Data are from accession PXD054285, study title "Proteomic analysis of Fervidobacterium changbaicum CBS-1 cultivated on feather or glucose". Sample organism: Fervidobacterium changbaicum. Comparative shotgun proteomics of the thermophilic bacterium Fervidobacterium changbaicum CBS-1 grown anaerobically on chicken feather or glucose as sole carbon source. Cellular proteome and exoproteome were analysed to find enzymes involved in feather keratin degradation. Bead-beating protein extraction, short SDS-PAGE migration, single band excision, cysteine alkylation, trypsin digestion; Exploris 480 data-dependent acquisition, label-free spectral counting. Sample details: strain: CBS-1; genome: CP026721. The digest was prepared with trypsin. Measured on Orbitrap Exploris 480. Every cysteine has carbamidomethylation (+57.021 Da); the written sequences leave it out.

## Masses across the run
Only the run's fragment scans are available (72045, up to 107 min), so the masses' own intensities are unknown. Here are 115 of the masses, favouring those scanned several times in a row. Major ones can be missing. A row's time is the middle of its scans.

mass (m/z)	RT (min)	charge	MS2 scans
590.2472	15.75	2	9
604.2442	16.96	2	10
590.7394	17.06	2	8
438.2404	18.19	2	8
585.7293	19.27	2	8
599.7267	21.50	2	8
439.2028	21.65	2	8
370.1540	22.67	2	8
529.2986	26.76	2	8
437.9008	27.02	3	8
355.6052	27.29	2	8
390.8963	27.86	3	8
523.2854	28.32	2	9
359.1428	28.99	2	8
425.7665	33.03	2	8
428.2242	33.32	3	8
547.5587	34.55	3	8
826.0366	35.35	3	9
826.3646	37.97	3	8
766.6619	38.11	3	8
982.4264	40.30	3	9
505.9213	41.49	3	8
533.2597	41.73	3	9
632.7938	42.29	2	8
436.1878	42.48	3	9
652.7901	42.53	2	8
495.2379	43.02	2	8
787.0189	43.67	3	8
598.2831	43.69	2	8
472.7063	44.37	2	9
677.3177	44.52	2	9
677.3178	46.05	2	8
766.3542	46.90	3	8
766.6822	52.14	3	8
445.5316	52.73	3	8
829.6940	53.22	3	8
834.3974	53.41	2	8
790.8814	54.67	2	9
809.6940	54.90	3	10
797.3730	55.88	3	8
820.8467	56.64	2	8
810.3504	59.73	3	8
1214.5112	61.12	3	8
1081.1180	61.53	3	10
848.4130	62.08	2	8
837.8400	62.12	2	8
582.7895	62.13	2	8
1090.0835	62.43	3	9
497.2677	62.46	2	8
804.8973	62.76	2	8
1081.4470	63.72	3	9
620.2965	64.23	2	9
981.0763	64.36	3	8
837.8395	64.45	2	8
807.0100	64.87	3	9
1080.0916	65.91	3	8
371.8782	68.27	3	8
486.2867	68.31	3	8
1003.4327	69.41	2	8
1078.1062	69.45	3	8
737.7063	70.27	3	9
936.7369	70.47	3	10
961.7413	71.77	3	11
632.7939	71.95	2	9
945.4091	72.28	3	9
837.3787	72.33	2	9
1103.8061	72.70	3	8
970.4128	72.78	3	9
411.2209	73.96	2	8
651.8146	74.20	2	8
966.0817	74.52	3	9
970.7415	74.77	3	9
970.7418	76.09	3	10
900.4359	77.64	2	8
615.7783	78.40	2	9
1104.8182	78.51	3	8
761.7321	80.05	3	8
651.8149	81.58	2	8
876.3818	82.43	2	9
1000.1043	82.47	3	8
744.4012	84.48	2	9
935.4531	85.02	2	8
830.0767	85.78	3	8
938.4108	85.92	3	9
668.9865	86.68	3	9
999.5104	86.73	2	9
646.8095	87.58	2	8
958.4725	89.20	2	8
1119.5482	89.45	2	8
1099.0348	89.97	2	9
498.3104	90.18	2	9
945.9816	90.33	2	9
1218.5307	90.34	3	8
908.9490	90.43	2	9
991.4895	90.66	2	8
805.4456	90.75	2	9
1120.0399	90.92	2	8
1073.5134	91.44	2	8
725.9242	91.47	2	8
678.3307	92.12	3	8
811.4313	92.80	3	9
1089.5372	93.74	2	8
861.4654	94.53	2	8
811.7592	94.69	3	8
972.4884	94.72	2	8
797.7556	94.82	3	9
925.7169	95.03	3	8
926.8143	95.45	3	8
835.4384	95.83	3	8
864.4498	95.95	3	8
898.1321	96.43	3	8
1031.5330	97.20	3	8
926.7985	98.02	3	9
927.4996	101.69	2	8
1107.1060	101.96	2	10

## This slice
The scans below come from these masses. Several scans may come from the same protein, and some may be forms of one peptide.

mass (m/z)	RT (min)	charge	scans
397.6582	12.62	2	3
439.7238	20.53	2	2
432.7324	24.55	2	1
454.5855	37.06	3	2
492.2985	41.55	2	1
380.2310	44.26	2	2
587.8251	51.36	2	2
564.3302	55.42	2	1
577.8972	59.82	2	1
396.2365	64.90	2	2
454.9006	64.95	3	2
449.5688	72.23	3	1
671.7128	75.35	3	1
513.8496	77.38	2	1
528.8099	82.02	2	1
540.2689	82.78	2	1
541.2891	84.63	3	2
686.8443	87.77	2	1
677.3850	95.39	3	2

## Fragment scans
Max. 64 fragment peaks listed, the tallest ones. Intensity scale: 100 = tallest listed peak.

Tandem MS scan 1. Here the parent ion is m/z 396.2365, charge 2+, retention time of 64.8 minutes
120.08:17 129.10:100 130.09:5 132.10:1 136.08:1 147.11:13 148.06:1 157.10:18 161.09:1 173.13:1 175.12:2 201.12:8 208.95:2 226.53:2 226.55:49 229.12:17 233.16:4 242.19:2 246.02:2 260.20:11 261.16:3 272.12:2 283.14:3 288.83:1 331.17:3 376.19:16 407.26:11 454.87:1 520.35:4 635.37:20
Peptide: GVDIFLK (probable, 90%)
From: Glycosyl transferase family 1 domain-containing protein (CBS1_08505, A0ABX5QTI8)
Peak annotations:
- immonium F, 120.08
- a2, 129.10
- y1-NH3, 130.09
- y1, 147.11
- b2, 157.10
- int DI-CO, 201.12
- int DI, 229.12
- int IF-CO, 233.16
- y2-H2O, 242.19
- y2, 260.20
- int IF, 261.16
- b3, 272.12
- int DIF, 376.19
- y3, 407.26
- y4, 520.35
- y5, 635.37

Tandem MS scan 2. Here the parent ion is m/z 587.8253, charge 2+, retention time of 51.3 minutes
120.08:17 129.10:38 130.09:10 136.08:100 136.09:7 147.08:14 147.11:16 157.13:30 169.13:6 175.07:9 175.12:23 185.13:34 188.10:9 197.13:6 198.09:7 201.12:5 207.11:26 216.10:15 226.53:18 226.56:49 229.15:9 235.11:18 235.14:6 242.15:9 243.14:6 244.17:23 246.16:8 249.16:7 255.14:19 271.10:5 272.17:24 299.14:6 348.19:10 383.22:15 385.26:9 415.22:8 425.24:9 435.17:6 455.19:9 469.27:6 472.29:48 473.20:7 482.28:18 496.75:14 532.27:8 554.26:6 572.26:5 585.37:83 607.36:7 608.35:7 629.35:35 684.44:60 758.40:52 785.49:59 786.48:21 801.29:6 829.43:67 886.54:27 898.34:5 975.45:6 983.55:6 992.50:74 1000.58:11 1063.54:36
Peptide: SSNTTVISLPR (secure, 99%)
From: Glycosyl transferase family 1 domain-containing protein (CBS1_08505, A0ABX5QTI8)
Peak annotations:
- a2, 147.08
- b2, 175.07
- y1, 175.12
- y2-NH3, 255.14
- b3-H2O, 271.10
- y2, 272.17
- y3, 385.26
- y4, 472.29
- b5-H2O, 473.20
- y5, 585.37
- y6, 684.44
- y7, 785.49
- y8, 886.54
- y9-NH3, 983.55
- y9, 1000.58

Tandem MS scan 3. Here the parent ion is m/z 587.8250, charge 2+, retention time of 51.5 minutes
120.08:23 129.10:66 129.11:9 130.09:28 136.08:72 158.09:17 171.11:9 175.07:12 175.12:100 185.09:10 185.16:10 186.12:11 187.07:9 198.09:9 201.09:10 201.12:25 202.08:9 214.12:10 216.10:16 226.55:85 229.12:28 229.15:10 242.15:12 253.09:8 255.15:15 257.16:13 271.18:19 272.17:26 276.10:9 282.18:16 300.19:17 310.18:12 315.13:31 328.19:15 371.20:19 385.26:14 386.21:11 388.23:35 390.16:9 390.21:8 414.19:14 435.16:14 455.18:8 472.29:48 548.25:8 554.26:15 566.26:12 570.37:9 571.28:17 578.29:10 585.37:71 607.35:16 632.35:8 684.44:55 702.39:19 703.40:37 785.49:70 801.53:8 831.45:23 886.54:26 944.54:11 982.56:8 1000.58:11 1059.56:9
Same precursor as scan 2 and at about the same time. Recurring here: scan 2's y2, y3, y4, y5, y6, y7, y8 and y9.
Peptide: SSNTTVISLPR (secure, 99%)
From: Glycosyl transferase family 1 domain-containing protein (CBS1_08505, A0ABX5QTI8)
Peak annotations:
- immonium R, 129.11
- y1-NH3, 158.09
- b2, 175.07
- y1, 175.12
- y2-NH3, 255.15
- y2, 272.17
- int VIS-H2O, 282.18
- int VIS, 300.19
- y3, 385.26
- b4, 390.16
- y4, 472.29
- y5, 585.37
- y6, 684.44
- y7, 785.49
- y8, 886.54
- y9-H2O, 982.56
- y9, 1000.58

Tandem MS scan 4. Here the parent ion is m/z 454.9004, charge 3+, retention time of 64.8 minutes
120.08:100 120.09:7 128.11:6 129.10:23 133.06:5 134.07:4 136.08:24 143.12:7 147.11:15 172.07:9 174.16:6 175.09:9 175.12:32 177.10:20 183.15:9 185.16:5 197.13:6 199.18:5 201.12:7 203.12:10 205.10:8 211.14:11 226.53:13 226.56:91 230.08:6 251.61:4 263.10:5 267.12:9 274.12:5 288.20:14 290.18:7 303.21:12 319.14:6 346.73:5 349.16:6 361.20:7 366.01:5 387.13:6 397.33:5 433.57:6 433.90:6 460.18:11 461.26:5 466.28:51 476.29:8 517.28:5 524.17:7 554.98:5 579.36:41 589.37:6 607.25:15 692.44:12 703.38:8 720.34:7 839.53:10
Peptide: M(ox)FNDFLLYKR (secure, 99%)
From: Glycosyl transferase family 1 domain-containing protein (CBS1_08505, A0ABX5QTI8)
Peak annotations:
- immonium F, 120.08
- immonium Y, 136.08
- y1, 175.12
- int ND, 230.08
- int DF, 263.10
- a2, 267.12
- y4 2+, 290.18
- y2, 303.21
- y5 2+, 346.73
- b4-CH4SO, 460.18
- y3, 466.28
- y4, 579.36
- b5-CH4SO, 607.25
- y5, 692.44

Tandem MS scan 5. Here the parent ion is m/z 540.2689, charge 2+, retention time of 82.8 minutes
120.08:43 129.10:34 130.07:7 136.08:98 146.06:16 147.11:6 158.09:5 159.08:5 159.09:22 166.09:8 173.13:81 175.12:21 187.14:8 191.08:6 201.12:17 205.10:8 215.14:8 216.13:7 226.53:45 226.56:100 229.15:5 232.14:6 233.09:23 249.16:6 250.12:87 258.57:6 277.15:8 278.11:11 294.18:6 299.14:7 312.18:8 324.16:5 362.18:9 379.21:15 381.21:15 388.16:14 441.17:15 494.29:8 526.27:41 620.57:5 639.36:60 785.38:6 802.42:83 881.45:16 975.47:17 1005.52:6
Peptide: NYYLFFGR (secure, 99%)
From: Glycosyl transferase family 1 domain-containing protein (CBS1_08505, A0ABX5QTI8)
Peak annotations:
- immonium F, 120.08
- immonium Y, 136.08
- y1-NH3, 158.09
- y1, 175.12
- int FG, 205.10
- y2, 232.14
- int YL-CO, 249.16
- a2, 250.12
- int YL, 277.15
- b2, 278.11
- y3-NH3, 362.18
- y3, 379.21
- b3, 441.17
- y4, 526.27
- y5, 639.36
- y6-NH3, 785.38
- y6, 802.42

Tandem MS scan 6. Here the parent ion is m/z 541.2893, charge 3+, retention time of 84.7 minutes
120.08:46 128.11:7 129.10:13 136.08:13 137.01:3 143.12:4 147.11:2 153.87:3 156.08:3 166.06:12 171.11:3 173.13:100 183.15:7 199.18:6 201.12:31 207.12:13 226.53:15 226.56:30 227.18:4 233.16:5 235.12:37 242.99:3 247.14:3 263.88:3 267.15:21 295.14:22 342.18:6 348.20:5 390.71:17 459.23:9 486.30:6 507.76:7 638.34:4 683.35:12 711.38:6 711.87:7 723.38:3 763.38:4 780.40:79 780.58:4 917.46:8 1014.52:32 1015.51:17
Peptide: TVFFLPHPPFTYR (secure, 99%)
From: Glycosyl transferase family 1 domain-containing protein (CBS1_08505, A0ABX5QTI8)
Peak annotations:
- immonium F, 120.08
- immonium Y, 136.08
- a2, 173.13
- b2, 201.12
- int PH-CO, 207.12
- int PH, 235.12
- int FF-CO, 267.15
- int FF, 295.14
- y5 2+, 342.18
- b3, 348.20
- y6 2+, 390.71
- y7 2+, 459.23
- y8 2+, 507.76
- y5, 683.35
- y11 2+, 711.38
- y6-NH3, 763.38
- y6, 780.40
- y7, 917.46
- y8, 1014.52

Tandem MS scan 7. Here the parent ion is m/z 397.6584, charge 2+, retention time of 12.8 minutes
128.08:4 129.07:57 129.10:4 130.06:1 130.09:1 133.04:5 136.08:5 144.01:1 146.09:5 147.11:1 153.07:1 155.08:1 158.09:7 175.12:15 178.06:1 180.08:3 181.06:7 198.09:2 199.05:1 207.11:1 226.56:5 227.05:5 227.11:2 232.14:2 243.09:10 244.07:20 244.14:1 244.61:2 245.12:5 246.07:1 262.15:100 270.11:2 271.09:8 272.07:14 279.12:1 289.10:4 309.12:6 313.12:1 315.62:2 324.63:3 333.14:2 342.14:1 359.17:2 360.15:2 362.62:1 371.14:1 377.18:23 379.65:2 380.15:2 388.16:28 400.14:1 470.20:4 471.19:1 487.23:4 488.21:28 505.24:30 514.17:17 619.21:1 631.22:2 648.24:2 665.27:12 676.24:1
Peptide: unknown

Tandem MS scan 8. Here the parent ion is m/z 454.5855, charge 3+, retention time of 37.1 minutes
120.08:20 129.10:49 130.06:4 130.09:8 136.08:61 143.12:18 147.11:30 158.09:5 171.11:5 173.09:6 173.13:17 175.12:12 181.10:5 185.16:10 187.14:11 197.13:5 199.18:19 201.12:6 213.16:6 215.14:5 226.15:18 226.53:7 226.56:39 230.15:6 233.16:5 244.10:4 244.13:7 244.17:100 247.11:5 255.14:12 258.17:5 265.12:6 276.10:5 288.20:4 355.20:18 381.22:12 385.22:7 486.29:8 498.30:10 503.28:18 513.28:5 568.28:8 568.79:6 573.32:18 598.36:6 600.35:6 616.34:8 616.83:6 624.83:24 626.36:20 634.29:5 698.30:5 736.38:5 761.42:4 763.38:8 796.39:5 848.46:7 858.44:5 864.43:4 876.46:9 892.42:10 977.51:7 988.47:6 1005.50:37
Peptide: ILRDQYSLEPK (secure, 99%)
From: Glycosyl transferase family 1 domain-containing protein (CBS1_08505, A0ABX5QTI8)
Peak annotations:
- y1-H2O, 129.10
- y1-NH3, 130.09
- immonium Y, 136.08
- y1, 147.11
- int SL-CO, 173.13
- a2, 199.18
- int SL, 201.12
- y2-H2O, 226.15
- y2, 244.17
- y3-H2O, 355.20
- int LRD, 385.22
- y4, 486.29
- b4, 498.30
- int LRDQ, 513.28
- y9 2+, 568.28
- y5, 573.32
- a5, 598.36
- y10 2+, 624.83
- b5, 626.36
- y6, 736.38
- a7, 848.46
- b7-H2O, 858.44
- b7, 876.46

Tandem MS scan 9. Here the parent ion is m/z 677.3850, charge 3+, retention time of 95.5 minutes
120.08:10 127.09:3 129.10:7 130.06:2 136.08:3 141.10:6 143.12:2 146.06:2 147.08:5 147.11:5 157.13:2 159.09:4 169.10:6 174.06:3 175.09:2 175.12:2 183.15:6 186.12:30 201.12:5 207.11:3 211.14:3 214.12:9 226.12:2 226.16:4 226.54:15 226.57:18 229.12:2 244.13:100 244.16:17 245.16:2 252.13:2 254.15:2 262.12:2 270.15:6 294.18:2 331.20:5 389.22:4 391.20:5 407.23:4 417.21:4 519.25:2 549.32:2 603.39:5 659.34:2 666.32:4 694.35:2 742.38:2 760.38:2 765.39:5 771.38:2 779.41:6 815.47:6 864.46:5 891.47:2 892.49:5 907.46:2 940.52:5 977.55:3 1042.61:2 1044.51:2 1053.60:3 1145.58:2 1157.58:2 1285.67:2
Peptide: LRDVQISQILVVFTNER (probable, 90%)
From: Glycosyl transferase family 1 domain-containing protein (CBS1_08505, A0ABX5QTI8)
Peak annotations:
- immonium F, 120.08
- b2-NH3 2+, 127.09
- y1, 175.12
- y4, 519.25
- y14 3+, 549.32
- y5, 666.32
- y6, 765.39
- y7, 864.46
- b8, 940.52
- y8, 977.55
- b9, 1053.60

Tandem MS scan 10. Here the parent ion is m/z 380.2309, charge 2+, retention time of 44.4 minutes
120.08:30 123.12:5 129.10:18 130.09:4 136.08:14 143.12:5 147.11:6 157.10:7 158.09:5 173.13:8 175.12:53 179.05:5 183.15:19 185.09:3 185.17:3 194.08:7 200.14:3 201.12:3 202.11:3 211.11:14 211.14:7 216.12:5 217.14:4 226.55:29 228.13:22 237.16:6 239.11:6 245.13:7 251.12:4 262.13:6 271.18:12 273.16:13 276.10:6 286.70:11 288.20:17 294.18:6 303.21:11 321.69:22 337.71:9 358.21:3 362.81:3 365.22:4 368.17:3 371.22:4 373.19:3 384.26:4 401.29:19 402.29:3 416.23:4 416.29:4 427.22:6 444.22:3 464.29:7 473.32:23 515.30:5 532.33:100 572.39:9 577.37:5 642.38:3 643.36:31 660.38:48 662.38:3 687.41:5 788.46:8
Peptide: unassigned

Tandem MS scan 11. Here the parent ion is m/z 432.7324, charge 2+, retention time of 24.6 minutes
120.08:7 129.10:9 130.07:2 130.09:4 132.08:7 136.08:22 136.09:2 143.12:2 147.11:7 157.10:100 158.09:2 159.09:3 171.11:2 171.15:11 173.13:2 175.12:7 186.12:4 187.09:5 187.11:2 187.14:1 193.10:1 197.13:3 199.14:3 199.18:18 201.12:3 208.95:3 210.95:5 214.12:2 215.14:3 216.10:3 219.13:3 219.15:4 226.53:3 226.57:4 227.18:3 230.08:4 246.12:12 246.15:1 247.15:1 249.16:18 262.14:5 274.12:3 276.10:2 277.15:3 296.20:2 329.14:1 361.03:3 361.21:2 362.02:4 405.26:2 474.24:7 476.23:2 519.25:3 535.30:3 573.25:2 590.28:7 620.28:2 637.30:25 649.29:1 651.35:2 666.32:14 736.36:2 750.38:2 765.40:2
Compared with scan 9, the neutral mass is about 1165.68 Da lighter. Recurring here: that scan's y1, y4 and y5.
Peptide: VVFTNER (uncertain, 55%)
From: Glycosyl transferase family 1 domain-containing protein (CBS1_08505, A0ABX5QTI8), if the peptide is right
Peak annotations:
- immonium F, 120.08
- y1-NH3, 158.09
- a2, 171.15
- y1, 175.12
- b2, 199.14
- y4, 519.25
- y5-NH3, 649.29
- y5, 666.32

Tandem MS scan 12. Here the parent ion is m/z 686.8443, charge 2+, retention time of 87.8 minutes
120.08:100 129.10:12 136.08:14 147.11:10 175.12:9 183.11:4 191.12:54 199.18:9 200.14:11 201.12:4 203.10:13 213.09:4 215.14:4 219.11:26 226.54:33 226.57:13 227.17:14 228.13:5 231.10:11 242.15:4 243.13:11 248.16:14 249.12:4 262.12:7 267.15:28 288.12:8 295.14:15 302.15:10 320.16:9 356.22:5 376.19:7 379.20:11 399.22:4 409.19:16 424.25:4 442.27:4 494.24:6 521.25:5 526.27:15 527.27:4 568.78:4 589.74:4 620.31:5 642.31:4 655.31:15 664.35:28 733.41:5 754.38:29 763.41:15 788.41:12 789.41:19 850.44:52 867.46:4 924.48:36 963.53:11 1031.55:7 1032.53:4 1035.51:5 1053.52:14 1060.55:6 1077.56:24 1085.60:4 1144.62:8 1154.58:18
Peptide: AFTEGIVEFMTK (secure, 99%)
From: Glycosyl transferase family 1 domain-containing protein (CBS1_08505, A0ABX5QTI8)
Peak annotations:
- immonium F, 120.08
- y1-H2O, 129.10
- y1, 147.11
- a2, 191.12
- int TE-CO, 203.10
- int TE-H2O, 213.09
- b2, 219.11
- int TE, 231.10
- y2, 248.16
- int FT, 249.12
- b3-H2O, 302.15
- b3, 320.16
- int VEF, 376.19
- y3, 379.20
- int EGIV, 399.22
- y4, 526.27
- y9 2+, 527.27
- y10-H2O 2+, 568.78
- y11-H2O 2+, 642.31
- y5, 655.31
- y6, 754.38
- y7-NH3, 850.44
- y7, 867.46
- y8, 924.48
- y9-H2O, 1035.51
- y9, 1053.52
- y10, 1154.58
Likely interfering peptide: FFNISVGITMSR [z=2] - y1 175.12, b2 295.14, b3 409.19, y6 664.35, y7 763.41, y9 963.53, y10 1077.56

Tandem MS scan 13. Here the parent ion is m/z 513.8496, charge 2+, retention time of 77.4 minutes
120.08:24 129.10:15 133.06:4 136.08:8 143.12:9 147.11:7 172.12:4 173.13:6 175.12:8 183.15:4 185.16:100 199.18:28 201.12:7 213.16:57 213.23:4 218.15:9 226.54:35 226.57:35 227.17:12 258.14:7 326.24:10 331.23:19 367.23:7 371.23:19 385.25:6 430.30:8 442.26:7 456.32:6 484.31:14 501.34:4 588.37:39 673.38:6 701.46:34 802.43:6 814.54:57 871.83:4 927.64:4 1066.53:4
Peptide: VIIISAVLAK (secure, 99%)
From: DNA repair protein RadA (radA, A0ABX5QPU8)
Peak annotations:
- y1-H2O, 129.10
- y1, 147.11
- a2, 185.16
- int II-CO, 199.18
- y2-NH3, 201.12
- b2, 213.16
- y2, 218.15
- int II, 227.17
- int SAV, 258.14
- b3, 326.24
- y3, 331.23
- int ISAV, 371.23
- y4, 430.30
- y5-NH3, 484.31
- y5, 501.34
- y6, 588.37
- y7, 701.46
- y8, 814.54
- y9, 927.64

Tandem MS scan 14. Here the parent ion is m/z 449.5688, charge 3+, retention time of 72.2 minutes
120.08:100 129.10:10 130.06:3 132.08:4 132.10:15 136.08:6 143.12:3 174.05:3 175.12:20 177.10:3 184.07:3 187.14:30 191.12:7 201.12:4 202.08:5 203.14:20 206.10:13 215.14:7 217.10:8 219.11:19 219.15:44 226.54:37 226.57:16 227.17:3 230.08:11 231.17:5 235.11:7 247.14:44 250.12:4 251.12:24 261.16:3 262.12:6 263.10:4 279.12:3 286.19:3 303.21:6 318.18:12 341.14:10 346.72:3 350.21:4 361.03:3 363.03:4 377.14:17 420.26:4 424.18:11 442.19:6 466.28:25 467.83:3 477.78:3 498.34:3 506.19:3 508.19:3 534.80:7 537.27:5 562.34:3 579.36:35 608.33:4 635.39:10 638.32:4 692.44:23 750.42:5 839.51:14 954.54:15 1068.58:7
Relative to scan 4, this peptide measures about 15.99 Da lighter. Recurring here: that scan's y1, y2, y3, y4, y5 and y5 2+.
Peptide: MFNDFLLYKR (secure, 99%)
From: Glycosyl transferase family 1 domain-containing protein (CBS1_08505, A0ABX5QTI8)
Peak annotations:
- immonium F, 120.08
- immonium Y, 136.08
- y1, 175.12
- int ND-CO, 202.08
- int LL, 227.17
- int ND, 230.08
- int DF-CO, 235.11
- a2, 251.12
- int FL, 261.16
- int FN, 262.12
- int DF, 263.10
- b2, 279.12
- y2-NH3, 286.19
- y2, 303.21
- y5 2+, 346.72
- int FND, 377.14
- y6 2+, 420.26
- y3, 466.28
- y7 2+, 477.78
- b4, 508.19
- y8 2+, 534.80
- y4-NH3, 562.34
- y4, 579.36
- y9 2+, 608.33
- y5, 692.44
- y6, 839.51
- y7, 954.54
- y8, 1068.58

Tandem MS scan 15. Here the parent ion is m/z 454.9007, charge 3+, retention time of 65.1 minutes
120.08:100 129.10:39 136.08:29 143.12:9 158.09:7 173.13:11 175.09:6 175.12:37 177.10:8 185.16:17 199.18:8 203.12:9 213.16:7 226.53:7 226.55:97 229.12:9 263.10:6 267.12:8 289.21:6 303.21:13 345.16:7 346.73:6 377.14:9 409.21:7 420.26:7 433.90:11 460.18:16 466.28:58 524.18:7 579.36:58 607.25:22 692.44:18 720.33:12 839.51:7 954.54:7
Same precursor as scan 4 and at about the same time. Recurring here: that scan's y1, y2, y3, y4, y5 and y5 2+.
Peptide: M(ox)FNDFLLYKR (secure, 99%)
From: Glycosyl transferase family 1 domain-containing protein (CBS1_08505, A0ABX5QTI8)
Peak annotations:
- immonium F, 120.08
- immonium Y, 136.08
- y1-NH3, 158.09
- y1, 175.12
- int DF, 263.10
- a2, 267.12
- y2, 303.21
- b3-CH4SO, 345.16
- y5 2+, 346.73
- int FND, 377.14
- y6 2+, 420.26
- b4-CH4SO, 460.18
- y3, 466.28
- b4, 524.18
- y4, 579.36
- b5-CH4SO, 607.25
- y5, 692.44
- b6-CH4SO, 720.33
- y6, 839.51
- y7, 954.54

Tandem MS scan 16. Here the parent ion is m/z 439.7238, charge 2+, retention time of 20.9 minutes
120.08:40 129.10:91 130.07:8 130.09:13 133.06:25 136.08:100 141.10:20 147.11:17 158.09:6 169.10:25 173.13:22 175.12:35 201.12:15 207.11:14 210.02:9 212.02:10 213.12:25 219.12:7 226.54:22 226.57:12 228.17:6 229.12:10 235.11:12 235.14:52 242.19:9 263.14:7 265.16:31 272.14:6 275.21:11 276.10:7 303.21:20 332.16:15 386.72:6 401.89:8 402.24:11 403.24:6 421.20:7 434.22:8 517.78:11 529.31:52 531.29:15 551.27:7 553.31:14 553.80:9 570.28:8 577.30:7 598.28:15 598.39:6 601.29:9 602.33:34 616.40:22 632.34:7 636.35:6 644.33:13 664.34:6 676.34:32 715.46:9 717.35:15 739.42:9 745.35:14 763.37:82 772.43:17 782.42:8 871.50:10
Peptide: no confident match

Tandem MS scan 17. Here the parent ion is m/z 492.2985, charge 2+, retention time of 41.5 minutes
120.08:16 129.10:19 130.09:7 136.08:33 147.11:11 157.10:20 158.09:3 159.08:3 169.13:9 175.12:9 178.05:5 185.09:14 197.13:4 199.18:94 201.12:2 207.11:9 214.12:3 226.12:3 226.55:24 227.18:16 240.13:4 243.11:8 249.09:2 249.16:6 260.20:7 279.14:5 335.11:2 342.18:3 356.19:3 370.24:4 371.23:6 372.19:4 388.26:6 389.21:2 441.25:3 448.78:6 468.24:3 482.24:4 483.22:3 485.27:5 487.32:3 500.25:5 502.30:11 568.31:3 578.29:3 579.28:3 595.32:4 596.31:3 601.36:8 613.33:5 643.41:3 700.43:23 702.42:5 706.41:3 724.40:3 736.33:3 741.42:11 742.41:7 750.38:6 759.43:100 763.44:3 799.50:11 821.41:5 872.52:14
Peptide: SPVGGVVQIK (secure, 99%)
From: DNA repair protein RadA (radA, A0ABX5QPU8)
Peak annotations:
- y1-H2O, 129.10
- y1-NH3, 130.09
- y1, 147.11
- a2, 157.10
- b2, 185.09
- y2, 260.20
- y3-H2O, 370.24
- y3-NH3, 371.23
- y3, 388.26
- y9 2+, 448.78
- y4, 487.32
- y6, 643.41
- y7, 700.43
- b8, 724.40
- y8, 799.50

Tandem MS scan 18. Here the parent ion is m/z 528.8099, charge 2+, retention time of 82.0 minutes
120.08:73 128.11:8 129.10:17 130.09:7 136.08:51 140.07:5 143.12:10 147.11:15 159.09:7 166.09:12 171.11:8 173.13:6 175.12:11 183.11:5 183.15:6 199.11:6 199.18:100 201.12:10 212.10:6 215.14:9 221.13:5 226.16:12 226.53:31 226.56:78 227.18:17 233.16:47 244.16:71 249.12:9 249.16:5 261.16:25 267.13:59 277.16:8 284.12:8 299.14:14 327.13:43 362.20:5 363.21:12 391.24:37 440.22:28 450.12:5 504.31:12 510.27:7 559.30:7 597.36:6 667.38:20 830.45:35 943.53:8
Peptide: LLYYIFPK (secure, 99%)
From: Glycosyl transferase family 1 domain-containing protein (CBS1_08505, A0ABX5QTI8)
Peak annotations:
- immonium F, 120.08
- y1-H2O, 129.10
- y1-NH3, 130.09
- immonium Y, 136.08
- y1, 147.11
- a2, 199.18
- y2-H2O, 226.16
- b2, 227.18
- int IF-CO, 233.16
- y2, 244.16
- int IF, 261.16
- int LY, 277.16
- int YY-CO, 299.14
- int YY, 327.13
- y3, 391.24
- int LYY, 440.22
- y4, 504.31
- y5, 667.38
- y6, 830.45
- y7, 943.53

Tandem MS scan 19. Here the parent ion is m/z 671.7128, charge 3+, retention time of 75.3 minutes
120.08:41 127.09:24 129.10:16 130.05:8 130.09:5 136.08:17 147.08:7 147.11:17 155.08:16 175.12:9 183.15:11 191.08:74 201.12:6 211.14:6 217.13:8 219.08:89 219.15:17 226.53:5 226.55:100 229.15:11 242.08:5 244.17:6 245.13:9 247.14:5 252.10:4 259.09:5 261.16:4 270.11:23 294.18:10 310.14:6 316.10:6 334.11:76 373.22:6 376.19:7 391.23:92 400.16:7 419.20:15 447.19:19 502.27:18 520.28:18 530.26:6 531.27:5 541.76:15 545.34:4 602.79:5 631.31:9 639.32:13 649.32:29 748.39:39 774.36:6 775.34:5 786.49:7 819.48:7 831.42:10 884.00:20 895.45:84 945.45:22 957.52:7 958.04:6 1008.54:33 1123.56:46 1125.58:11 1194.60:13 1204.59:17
Peptide: VFEGSRPLNVQIQALVSR (uncertain, 45%)
From: DNA repair protein RadA (radA, A0ABX5QPU8), if the peptide is right
Peak annotations:
- immonium F, 120.08
- y1, 175.12
- a2, 219.15
- y2-NH3, 245.13
- b2, 247.14
- b3, 376.19
- y5, 545.34
- y7, 786.49
- y15 2+, 819.48
- y16 2+, 884.00
- y17 2+, 957.52

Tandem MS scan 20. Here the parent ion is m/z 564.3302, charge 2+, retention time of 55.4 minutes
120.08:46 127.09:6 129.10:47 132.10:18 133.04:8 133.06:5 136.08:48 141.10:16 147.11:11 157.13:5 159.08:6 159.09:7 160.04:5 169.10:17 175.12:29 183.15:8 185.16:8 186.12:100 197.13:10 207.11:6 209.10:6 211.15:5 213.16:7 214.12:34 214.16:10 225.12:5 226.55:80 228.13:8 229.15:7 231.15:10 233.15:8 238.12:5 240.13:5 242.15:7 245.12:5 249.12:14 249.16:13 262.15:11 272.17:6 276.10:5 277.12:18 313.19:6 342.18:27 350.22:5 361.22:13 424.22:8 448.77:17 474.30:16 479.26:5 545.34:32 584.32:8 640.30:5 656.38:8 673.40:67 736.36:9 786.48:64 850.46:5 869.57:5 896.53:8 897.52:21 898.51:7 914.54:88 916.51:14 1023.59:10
Peptide: NVQIQALVSR (secure, 99%)
From: DNA repair protein RadA (radA, A0ABX5QPU8)
Peak annotations:
- y1, 175.12
- int LV-CO, 185.16
- a2, 186.12
- int LV, 213.16
- b2, 214.12
- int QI-CO, 214.16
- int VQ, 228.13
- int QI, 242.15
- y2-NH3, 245.12
- y2, 262.15
- int IQA, 313.19
- b3, 342.18
- y3, 361.22
- y8-H2O 2+, 448.77
- y4, 474.30
- y5, 545.34
- y6-NH3, 656.38
- y6, 673.40
- y7, 786.48
- y8-H2O, 896.53
- y8-NH3, 897.52
- y8, 914.54

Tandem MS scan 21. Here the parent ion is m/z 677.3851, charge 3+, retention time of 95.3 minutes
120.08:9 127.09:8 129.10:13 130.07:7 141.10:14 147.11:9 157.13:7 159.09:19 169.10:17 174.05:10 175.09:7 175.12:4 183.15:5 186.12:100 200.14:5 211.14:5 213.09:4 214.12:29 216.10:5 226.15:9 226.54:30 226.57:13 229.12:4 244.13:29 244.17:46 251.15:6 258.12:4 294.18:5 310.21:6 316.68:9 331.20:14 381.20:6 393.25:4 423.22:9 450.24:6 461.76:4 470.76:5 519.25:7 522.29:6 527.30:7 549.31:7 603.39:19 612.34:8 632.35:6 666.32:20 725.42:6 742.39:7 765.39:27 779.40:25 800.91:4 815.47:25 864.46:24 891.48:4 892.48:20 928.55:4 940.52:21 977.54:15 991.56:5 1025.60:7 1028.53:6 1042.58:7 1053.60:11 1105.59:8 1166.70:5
Same precursor as scan 9 and at about the same time. The peaks in common include that scan's b9, y1, y4, y5, y6, y7, y8 and y14 3+.
Peptide: LRDVQISQILVVFTNER (secure, 99%)
From: Glycosyl transferase family 1 domain-containing protein (CBS1_08505, A0ABX5QTI8)
Peak annotations:
- immonium F, 120.08
- b2-NH3 2+, 127.09
- y1, 175.12
- b8-H2O 2+, 461.76
- b8 2+, 470.76
- y4, 519.25
- b9 2+, 527.30
- y14 3+, 549.31
- b5, 612.34
- y5, 666.32
- b6, 725.42
- y6, 765.39
- y7, 864.46
- b8, 940.52
- y8, 977.54
- b9, 1053.60
- b10, 1166.70

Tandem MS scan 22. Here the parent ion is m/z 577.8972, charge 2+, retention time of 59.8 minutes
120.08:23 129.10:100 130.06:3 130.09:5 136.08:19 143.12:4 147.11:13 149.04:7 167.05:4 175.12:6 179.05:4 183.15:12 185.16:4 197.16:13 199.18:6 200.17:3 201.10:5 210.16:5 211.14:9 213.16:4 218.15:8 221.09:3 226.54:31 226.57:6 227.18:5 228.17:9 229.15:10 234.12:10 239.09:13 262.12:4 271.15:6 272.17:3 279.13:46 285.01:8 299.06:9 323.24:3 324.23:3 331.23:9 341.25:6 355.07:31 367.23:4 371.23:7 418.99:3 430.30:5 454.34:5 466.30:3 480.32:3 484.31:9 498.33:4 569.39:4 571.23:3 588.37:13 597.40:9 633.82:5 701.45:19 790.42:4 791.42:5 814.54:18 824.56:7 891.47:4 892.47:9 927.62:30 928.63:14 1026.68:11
Relative to scan 13, the neutral mass is about 128.10 Da heavier. The peaks in common include that scan's y1, y2, y3, y4, y6, y7, y8 and y9. Moved by the same mass: that scan's b2 to 341.25 (b3 here), b3 to 454.34 (b4 here).
Peptide: KVIIISAVLAK (secure, 99%)
From: DNA repair protein RadA (radA, A0ABX5QPU8)
Peak annotations:
- y1-H2O, 129.10
- y1-NH3, 130.09
- y1, 147.11
- a2, 200.17
- b2-H2O, 210.16
- b2-NH3, 211.14
- y2, 218.15
- b2, 228.17
- b3-H2O, 323.24
- b3-NH3, 324.23
- y3, 331.23
- b3, 341.25
- int ISAV, 371.23
- y4, 430.30
- b4, 454.34
- y5-NH3, 484.31
- y6, 588.37
- y7, 701.45
- y8, 814.54
- b8, 824.56
- y9, 927.62
- y10, 1026.68

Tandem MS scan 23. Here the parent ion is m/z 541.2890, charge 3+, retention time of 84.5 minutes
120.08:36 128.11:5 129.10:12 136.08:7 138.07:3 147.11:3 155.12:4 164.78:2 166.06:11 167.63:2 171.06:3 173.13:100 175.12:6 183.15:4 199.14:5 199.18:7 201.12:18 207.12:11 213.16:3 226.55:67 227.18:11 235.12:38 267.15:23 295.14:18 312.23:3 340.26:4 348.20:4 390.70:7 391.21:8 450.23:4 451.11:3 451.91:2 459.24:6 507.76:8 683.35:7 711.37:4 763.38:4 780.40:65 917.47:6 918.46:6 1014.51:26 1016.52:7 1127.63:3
The same precursor as scan 6 and at about the same time. The peaks in common include that scan's b2, y5, y6, y6 2+, y7 2+, y8, y8 2+ and y11 2+.
Peptide: TVFFLPHPPFTYR (secure, 99%)
From: Glycosyl transferase family 1 domain-containing protein (CBS1_08505, A0ABX5QTI8)
Peak annotations:
- immonium F, 120.08
- immonium Y, 136.08
- a2, 173.13
- y1, 175.12
- b2, 201.12
- int PH-CO, 207.12
- int PH, 235.12
- int FF-CO, 267.15
- int FF, 295.14
- int LPH, 348.20
- y6 2+, 390.70
- y7-H2O 2+, 450.23
- y7 2+, 459.24
- y8 2+, 507.76
- y5, 683.35
- y11 2+, 711.37
- y6-NH3, 763.38
- y6, 780.40
- y8, 1014.51

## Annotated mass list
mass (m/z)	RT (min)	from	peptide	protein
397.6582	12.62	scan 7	unassigned	-
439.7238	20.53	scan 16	unassigned	-
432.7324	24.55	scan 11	VVFTNER (uncertain)	Glycosyl transferase family 1 domain-containing protein (A0ABX5QTI8), if the peptide is right
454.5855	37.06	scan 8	ILRDQYSLEPK	Glycosyl transferase family 1 domain-containing protein (A0ABX5QTI8)
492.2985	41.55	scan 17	SPVGGVVQIK	radA
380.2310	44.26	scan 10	unassigned	-
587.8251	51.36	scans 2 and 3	SSNTTVISLPR	Glycosyl transferase family 1 domain-containing protein (A0ABX5QTI8)
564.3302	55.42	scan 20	NVQIQALVSR	radA
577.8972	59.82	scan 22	KVIIISAVLAK	radA
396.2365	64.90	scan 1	GVDIFLK	Glycosyl transferase family 1 domain-containing protein (A0ABX5QTI8)
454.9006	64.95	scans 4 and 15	M(ox)FNDFLLYKR	Glycosyl transferase family 1 domain-containing protein (A0ABX5QTI8)
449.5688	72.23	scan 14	MFNDFLLYKR	Glycosyl transferase family 1 domain-containing protein (A0ABX5QTI8)
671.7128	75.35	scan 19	VFEGSRPLNVQIQALVSR (only a guess)	radA, if the peptide is right
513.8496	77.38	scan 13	VIIISAVLAK	radA
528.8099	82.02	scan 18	LLYYIFPK	Glycosyl transferase family 1 domain-containing protein (A0ABX5QTI8)
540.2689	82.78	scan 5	NYYLFFGR	Glycosyl transferase family 1 domain-containing protein (A0ABX5QTI8)
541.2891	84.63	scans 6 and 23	TVFFLPHPPFTYR	Glycosyl transferase family 1 domain-containing protein (A0ABX5QTI8)
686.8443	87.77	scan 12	AFTEGIVEFMTK	Glycosyl transferase family 1 domain-containing protein (A0ABX5QTI8)
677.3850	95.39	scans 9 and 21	LRDVQISQILVVFTNER	Glycosyl transferase family 1 domain-containing protein (A0ABX5QTI8)

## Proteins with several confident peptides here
- Scans 1, 2, 3, 4, 5, 6, 8, 9, 12, 14, 15, 18, 21 and 23: 9 peptides of Glycosyl transferase family 1 domain-containing protein (CBS1_08505, A0ABX5QTI8). These scans cover residues 16-44, 51-61, 65-72, 128-137, 166-178, 190-197, 203-209 and 213-223 of its 374 residues. Scan 11 may belong here too.
- Scans 13, 17, 20 and 22: 4 peptides of DNA repair protein RadA (radA, A0ABX5QPU8). These scans cover residues 194-203, 312-321 and 338-348 of its 464 residues. Scan 19 may belong here too.